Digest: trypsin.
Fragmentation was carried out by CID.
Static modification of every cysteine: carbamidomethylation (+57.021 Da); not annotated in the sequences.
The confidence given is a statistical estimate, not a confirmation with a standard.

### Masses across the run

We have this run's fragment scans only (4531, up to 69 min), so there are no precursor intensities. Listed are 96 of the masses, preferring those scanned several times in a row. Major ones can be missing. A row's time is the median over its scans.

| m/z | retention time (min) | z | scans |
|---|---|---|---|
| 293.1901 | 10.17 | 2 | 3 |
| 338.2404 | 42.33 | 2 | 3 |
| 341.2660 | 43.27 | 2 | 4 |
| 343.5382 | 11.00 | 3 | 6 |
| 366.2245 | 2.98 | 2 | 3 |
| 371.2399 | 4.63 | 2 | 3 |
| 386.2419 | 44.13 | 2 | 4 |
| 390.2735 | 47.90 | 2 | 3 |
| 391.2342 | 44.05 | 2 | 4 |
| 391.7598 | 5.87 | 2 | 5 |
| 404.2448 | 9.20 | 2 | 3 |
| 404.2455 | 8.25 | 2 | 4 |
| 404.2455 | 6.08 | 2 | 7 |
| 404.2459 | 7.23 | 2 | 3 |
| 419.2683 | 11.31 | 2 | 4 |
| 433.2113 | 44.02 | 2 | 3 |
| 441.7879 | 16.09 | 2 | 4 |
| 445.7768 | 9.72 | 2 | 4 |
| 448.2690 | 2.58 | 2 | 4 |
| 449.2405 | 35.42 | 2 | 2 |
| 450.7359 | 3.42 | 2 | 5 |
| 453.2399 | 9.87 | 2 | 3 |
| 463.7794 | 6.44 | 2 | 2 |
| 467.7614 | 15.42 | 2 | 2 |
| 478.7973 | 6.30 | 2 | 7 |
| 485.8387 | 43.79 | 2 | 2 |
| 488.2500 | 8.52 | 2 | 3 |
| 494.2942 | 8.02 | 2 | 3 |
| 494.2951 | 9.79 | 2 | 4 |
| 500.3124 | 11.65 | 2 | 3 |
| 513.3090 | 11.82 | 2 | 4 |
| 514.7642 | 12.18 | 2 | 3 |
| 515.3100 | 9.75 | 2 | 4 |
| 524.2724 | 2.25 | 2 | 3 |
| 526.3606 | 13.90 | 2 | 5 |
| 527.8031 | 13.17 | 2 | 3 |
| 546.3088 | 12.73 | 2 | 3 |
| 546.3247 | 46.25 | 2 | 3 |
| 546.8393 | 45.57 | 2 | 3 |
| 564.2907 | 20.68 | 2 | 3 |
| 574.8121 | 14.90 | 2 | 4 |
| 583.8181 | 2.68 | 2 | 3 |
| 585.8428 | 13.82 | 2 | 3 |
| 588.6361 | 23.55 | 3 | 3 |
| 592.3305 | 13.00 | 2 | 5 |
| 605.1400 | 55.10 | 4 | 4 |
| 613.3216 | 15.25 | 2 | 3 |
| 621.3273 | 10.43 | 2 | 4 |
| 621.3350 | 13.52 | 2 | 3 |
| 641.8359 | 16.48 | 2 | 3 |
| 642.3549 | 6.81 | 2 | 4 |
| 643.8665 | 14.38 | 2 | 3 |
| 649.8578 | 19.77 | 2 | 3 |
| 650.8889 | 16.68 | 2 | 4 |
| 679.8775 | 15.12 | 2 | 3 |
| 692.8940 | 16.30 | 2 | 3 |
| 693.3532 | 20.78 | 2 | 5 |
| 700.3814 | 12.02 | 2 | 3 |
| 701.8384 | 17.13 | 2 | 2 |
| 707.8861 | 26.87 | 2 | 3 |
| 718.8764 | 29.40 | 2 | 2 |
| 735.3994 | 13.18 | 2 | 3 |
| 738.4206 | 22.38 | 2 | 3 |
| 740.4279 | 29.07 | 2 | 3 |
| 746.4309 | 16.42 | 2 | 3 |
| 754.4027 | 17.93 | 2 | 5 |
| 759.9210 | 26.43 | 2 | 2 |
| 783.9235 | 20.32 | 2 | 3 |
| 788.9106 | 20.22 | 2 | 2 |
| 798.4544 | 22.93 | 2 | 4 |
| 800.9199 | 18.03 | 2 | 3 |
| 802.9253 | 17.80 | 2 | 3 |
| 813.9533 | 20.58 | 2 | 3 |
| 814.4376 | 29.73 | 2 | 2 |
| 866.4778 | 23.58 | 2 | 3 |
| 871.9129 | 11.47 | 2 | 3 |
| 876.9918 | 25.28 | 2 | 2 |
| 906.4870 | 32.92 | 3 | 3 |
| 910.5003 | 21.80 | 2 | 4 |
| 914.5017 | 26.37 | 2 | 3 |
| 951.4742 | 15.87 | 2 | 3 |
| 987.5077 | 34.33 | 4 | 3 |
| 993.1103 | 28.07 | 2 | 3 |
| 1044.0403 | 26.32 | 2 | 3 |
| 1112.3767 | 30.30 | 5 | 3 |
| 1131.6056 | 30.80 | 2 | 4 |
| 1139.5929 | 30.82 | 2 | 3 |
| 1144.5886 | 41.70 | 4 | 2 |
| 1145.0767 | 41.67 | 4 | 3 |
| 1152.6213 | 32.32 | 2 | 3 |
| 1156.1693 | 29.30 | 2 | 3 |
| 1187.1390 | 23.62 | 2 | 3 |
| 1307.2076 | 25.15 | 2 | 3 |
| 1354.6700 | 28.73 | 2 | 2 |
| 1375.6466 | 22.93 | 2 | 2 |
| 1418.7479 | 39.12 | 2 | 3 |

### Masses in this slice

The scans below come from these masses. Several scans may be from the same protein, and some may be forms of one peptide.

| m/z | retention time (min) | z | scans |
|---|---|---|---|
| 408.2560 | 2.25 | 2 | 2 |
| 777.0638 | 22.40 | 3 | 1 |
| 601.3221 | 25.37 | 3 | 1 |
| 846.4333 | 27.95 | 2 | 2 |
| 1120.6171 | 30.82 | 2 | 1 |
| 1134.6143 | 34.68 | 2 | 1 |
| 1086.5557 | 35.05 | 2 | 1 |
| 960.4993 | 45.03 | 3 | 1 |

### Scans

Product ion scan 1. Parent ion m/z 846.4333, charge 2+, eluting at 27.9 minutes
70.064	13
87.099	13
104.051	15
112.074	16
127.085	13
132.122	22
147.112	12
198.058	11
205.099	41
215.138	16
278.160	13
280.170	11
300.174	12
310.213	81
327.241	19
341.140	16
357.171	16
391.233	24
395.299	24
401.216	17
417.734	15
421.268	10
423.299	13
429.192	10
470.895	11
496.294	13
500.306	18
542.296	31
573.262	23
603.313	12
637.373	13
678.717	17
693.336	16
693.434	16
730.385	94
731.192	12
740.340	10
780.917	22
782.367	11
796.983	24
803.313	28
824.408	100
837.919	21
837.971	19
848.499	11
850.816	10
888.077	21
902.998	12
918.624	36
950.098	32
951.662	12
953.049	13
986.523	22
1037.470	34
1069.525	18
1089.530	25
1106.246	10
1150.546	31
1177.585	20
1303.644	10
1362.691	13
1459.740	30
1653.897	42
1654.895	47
Hits: unidentified

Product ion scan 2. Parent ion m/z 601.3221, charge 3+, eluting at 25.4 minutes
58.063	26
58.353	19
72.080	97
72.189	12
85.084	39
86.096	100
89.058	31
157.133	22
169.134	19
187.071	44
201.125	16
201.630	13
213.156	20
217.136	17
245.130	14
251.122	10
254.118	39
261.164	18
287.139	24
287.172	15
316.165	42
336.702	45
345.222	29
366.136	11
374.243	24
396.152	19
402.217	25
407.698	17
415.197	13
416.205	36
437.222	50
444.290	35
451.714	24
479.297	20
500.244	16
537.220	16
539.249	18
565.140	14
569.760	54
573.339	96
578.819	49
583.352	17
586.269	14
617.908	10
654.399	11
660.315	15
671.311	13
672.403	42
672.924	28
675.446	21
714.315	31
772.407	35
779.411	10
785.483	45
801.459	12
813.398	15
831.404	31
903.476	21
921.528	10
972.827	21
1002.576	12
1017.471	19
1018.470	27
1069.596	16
Hits:
#1 LMANSAGSVADLVEVGIR [fairly confident, 90%]
Peak annotations: 72.080 = Imm-V | 86.096 = Imm-L/I | 187.071 = int(AD) | 213.156 = int(LV) | 217.136 = a2 | 245.130 = b2 | 287.172 = y5^2 | 316.165 = b3 | 336.702 = y6^2 | 345.222 = y3 | 444.290 = y4 | 573.339 = y5 | 654.399 = y6-H2O | 672.403 = y6 | 714.315 = b8-H2O | 779.411 = y16^2 | 785.483 = y7 | 813.398 = b9-H2O | 831.404 = b9 | 1017.471 = b11

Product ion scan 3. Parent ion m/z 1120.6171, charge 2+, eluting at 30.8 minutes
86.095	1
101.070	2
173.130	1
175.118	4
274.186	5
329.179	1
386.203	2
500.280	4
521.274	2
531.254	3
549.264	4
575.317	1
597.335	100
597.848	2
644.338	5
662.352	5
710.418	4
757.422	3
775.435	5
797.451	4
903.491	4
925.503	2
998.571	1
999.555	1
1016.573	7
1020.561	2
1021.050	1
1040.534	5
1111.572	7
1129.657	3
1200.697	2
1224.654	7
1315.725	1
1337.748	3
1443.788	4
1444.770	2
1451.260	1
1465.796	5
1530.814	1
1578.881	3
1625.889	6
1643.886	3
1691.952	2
Hits:
#1 TVQGYLIQILADQSLPPEVR [confident, 99%]
Peak annotations: 86.095 = Imm-L/I | 101.070 = Imm-Q | 173.130 = a2 | 175.118 = y1 | 274.186 = y2 | 329.179 = b3 | 386.203 = b4 | 500.280 = y4 | 521.274 = a5 | 531.254 = b5-H2O | 549.264 = b5 | 597.335 = y5 | 644.338 = b6-H2O | 662.352 = b6 | 710.418 = y6 | 757.422 = b7-H2O | 775.435 = b7 | 797.451 = y7 | 903.491 = b8 | 925.503 = y8 | 998.571 = b9-H2O | 999.555 = b9-NH3 | 1016.573 = b9 | 1020.561 = y18^2 | 1040.534 = y9 | 1111.572 = y10 | 1129.657 = b10 | 1200.697 = b11 | 1224.654 = y11 | 1315.725 = b12 | 1337.748 = y12 | 1443.788 = b13 | 1465.796 = y13 | 1530.814 = b14 | 1578.881 = y14 | 1625.889 = b15-H2O | 1643.886 = b15 | 1691.952 = y15

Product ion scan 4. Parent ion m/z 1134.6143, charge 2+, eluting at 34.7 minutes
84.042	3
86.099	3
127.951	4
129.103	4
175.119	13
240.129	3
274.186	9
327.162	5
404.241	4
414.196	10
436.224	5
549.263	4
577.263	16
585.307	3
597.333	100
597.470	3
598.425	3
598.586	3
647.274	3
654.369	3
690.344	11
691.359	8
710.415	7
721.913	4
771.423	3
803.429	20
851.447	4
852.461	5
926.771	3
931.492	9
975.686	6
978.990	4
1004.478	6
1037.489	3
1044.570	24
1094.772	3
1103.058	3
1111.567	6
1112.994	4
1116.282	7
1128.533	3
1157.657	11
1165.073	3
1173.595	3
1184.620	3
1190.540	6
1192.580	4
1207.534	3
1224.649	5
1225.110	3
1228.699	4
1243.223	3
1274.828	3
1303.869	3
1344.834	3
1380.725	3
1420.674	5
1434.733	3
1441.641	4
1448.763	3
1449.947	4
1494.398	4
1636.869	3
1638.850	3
Against scan 3, the neutral mass is about 27.99 Da heavier. The peaks in common include that scan's y1, y2, y5, y6, y10 and y11. Moved by the same mass: scan 3's b4 to 414.196, b5 to 577.263, b6 to 690.344, b7 to 803.429, b8 to 931.492.
Hits:
#1 (fo)-TVQGYLIQILADQSLPPEVR [fairly confident, 90%]
Peak annotations: 86.099 = Imm-L/I | 175.119 = y1 | 274.186 = y2 | 414.196 = b4 | 549.263 = a5 | 577.263 = b5 | 597.333 = y5 | 690.344 = b6 | 710.415 = y6 | 803.429 = b7 | 931.492 = b8 | 1044.570 = b9 | 1111.567 = y10 | 1157.657 = b10 | 1224.649 = y11 | 1228.699 = b11 | 1448.763 = y13-NH3

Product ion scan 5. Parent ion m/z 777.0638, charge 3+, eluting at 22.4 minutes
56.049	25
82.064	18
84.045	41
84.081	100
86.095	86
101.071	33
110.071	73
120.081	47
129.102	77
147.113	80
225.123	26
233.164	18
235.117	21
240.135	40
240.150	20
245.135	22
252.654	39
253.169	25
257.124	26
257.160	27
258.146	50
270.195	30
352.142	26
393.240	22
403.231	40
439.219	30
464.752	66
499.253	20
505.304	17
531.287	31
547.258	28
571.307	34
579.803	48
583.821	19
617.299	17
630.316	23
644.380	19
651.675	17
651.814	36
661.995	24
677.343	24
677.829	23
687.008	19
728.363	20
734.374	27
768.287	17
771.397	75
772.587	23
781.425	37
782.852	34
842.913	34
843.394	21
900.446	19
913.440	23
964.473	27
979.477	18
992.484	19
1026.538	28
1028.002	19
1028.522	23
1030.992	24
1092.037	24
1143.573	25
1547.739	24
Hits:
#1 IRPHIFFDDQMFHIQGAQK selected as M+1 [fairly confident, 90%]
Source protein: 5'-nucleotidase, cytosolic IB (NT5C1B, F7AJ59)
Peak annotations: 84.045 = Imm-Q-NH3 | 84.081 = Imm-K-NH3 | 86.095 = Imm-L/I | 101.071 = Imm-Q | 110.071 = Imm-H | 120.081 = Imm-F | 129.102 = y1-H2O | 147.113 = y1 | 252.654 = b4^2 | 253.169 = b2-NH3 | 257.124 = int(QGA) | 257.160 = y2-H2O | 258.146 = y2-NH3 | 270.195 = b2 | 403.231 = y4 | 464.752 = y8^2 | 531.287 = y5 | 644.380 = y6 | 651.814 = y11^2 | 781.425 = y7 | 782.852 = y13^2 | 842.913 = b13^2 | 1026.538 = b8 | 1547.739 = b12

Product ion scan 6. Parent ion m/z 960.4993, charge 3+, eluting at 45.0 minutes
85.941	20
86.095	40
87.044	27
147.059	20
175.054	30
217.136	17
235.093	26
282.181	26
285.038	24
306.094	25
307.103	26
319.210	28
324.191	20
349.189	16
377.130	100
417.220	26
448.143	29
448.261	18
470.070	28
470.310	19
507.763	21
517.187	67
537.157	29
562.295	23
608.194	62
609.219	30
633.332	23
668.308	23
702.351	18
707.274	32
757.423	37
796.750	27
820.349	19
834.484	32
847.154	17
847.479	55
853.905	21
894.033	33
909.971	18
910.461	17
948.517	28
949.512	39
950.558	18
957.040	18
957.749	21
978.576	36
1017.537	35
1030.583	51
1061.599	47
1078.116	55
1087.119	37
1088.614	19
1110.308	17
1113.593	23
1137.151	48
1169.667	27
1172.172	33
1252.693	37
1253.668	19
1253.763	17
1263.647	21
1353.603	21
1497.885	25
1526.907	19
Hits:
#1 (carb)-MMACAVIFETRPALALITTIANVAMK [fairly confident, 90%]
Peak annotations: 86.095 = Imm-L/I | 147.059 = a1 | 175.054 = b1 | 282.181 = int(PAL) | 306.094 = b2 | 349.189 = y3 | 377.130 = b3 | 448.261 = y4 | 537.157 = b4 | 562.295 = y5 | 608.194 = b5 | 633.332 = y6 | 668.308 = b11-H2O^2 | 707.274 = b6 | 820.349 = b7 | 847.479 = y8 | 909.971 = b16^2 | 948.517 = y9 | 957.040 = y18^2 | 1030.583 = y19^2 | 1061.599 = y10 | 1078.116 = y20-H2O^2 | 1087.119 = y20^2 | 1172.172 = y22^2 | 1353.603 = b11 | 1526.907 = y15

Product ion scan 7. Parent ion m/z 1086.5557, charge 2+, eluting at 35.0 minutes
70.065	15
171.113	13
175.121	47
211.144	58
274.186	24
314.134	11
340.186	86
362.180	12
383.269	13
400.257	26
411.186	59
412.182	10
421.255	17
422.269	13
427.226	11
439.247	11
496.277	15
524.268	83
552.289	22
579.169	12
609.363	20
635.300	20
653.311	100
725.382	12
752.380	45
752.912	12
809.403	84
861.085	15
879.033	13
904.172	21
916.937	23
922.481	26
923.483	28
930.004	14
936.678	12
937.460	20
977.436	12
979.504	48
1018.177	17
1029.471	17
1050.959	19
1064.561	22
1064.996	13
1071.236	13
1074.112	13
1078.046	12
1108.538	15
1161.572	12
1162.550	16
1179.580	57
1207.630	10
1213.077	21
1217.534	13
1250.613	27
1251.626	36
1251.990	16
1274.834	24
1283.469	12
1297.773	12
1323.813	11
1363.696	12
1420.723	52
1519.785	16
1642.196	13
Hits:
#1 (fo)-VADPIEVGIAAEGLQEMFVR [fairly confident, 85%]
#2 another sequence or form [doubtful, 15%]
Peak annotations: 70.065 = Imm-P | 171.113 = a2 | 175.121 = y1 | 211.144 = int(PI) | 274.186 = y2 | 314.134 = b3 | 340.186 = int(PIE) | 411.186 = b4 | 421.255 = y3 | 496.277 = a5 | 524.268 = b5 | 552.289 = y4 | 635.300 = b6-H2O | 653.311 = b6 | 752.380 = b7 | 809.403 = b8 | 922.481 = b9 | 923.483 = b9 iso1 | 930.004 = y17^2 | 979.504 = y8 | 1064.561 = b11 | 1078.046 = precursor-NH3^2 | 1108.538 = y9 | 1161.572 = y10-H2O | 1162.550 = y10-NH3 | 1179.580 = y10 | 1250.613 = b13 | 1251.626 = b13 iso1 | 1363.696 = b14 | 1420.723 = y13 | 1519.785 = y14

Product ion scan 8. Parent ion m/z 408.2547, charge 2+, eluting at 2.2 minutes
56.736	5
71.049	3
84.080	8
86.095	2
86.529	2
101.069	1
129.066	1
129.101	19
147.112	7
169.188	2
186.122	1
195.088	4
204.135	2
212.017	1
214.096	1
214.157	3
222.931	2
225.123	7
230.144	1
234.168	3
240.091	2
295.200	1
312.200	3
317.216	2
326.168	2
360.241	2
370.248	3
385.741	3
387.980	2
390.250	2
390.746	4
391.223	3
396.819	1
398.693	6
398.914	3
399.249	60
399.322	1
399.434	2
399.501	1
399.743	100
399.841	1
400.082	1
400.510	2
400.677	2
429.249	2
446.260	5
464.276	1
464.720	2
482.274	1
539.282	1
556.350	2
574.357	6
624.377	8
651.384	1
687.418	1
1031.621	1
Hits:
#1 QIKELGK [confident, 99%]
Peak annotations: 84.080 = Imm-K-NH3 | 86.095 = Imm-L/I | 129.101 = y1-H2O | 147.112 = y1 | 186.122 = y2-H2O | 204.135 = y2 | 214.157 = a2 | 225.123 = b2-NH3 | 317.216 = y3 | 370.248 = b3 | 399.249 = precursor-H2O^2 | 399.743 = precursor-NH3^2 | 446.260 = y4 | 556.350 = y5-H2O | 574.357 = y5 | 651.384 = b6-H2O

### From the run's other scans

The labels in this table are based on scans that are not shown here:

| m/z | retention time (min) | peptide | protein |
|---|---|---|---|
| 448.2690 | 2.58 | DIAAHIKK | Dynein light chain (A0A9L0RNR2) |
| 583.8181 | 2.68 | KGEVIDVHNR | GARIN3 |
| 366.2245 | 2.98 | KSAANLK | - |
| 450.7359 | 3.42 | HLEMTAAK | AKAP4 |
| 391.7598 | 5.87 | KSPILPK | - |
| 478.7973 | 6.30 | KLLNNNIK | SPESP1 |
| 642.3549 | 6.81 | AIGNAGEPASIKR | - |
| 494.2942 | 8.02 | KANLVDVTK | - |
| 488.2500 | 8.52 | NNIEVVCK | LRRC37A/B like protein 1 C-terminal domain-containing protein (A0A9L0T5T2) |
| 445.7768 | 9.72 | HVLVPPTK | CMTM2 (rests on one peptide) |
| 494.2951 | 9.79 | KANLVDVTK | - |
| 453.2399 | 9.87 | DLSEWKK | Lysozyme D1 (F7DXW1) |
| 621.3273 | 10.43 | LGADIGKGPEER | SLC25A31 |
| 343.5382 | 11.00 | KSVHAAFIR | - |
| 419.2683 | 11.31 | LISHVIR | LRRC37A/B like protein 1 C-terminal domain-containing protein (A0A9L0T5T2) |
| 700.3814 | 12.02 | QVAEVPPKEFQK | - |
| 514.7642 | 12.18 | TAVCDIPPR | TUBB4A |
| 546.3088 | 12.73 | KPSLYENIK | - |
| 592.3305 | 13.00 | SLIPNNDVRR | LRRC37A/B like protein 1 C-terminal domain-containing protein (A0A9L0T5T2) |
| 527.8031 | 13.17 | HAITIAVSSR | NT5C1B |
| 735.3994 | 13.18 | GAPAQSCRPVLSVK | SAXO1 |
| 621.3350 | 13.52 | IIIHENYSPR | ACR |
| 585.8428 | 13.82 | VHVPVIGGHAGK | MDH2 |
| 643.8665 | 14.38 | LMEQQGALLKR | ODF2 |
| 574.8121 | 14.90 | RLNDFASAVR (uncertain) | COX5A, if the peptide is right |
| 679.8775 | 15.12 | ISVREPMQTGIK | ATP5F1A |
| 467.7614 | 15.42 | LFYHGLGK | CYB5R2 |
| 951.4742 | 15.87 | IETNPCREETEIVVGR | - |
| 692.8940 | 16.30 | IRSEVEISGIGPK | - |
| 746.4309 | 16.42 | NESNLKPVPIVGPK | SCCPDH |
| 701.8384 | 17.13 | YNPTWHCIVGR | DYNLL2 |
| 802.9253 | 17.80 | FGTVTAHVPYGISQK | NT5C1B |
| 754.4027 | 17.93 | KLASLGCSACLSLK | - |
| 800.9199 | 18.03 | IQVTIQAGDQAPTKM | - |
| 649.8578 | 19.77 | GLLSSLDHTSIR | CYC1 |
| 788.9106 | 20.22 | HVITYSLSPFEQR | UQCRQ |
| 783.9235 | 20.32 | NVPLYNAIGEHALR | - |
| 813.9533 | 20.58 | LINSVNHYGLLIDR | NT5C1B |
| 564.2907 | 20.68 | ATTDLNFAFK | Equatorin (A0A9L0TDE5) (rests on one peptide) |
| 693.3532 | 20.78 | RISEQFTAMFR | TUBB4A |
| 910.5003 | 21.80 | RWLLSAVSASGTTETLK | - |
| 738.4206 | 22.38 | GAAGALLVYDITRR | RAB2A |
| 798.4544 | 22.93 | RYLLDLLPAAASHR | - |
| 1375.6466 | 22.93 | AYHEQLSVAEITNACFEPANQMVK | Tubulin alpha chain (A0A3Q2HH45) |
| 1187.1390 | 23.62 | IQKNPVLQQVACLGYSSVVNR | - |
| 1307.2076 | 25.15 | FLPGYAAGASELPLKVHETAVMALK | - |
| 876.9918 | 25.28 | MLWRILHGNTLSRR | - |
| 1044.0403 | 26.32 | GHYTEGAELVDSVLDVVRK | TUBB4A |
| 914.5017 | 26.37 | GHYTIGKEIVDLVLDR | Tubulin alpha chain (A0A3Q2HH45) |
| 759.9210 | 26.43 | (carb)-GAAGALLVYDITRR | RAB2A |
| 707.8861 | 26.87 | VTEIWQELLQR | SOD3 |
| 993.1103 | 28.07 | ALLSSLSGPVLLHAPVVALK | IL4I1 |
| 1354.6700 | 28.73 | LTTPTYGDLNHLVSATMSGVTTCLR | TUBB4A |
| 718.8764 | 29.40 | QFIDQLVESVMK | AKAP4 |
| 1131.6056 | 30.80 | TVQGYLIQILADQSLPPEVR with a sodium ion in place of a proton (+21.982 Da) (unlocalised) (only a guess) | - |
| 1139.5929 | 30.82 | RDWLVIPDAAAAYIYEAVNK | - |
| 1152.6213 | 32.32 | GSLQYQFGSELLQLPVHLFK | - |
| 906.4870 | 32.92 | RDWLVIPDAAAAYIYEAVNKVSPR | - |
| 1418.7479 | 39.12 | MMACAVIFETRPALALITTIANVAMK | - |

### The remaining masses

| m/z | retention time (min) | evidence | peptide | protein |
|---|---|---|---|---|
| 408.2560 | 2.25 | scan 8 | QIKELGK | - |
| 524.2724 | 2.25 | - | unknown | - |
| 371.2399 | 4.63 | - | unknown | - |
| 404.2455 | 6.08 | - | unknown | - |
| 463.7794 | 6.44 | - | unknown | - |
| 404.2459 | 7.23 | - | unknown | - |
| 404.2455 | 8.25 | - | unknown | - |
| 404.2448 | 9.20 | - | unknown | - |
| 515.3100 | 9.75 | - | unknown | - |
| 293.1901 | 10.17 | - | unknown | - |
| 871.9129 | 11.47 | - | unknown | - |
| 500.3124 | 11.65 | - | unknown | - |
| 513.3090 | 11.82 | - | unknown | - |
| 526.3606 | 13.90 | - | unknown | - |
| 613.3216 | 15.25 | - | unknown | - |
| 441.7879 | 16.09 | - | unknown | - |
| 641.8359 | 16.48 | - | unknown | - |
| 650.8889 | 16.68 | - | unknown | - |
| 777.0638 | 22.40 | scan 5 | IRPHIFFDDQMFHIQGAQK selected as M+1 | NT5C1B |
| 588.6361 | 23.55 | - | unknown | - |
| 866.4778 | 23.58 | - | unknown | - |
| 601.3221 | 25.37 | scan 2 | LMANSAGSVADLVEVGIR | - |
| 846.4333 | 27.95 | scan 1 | unknown | - |
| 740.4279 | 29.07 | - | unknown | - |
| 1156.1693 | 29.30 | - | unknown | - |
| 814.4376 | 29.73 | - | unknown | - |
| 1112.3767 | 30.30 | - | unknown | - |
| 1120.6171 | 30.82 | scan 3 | TVQGYLIQILADQSLPPEVR | - |
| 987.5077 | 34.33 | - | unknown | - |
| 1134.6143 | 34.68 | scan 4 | (fo)-TVQGYLIQILADQSLPPEVR | - |
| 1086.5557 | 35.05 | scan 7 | (fo)-VADPIEVGIAAEGLQEMFVR | - |
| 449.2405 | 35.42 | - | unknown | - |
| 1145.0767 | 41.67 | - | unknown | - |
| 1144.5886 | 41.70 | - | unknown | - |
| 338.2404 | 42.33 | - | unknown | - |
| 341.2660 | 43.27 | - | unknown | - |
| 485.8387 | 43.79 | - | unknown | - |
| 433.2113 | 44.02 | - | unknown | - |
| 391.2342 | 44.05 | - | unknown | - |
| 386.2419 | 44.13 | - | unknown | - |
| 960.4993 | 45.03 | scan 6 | (carb)-MMACAVIFETRPALALITTIANVAMK | - |
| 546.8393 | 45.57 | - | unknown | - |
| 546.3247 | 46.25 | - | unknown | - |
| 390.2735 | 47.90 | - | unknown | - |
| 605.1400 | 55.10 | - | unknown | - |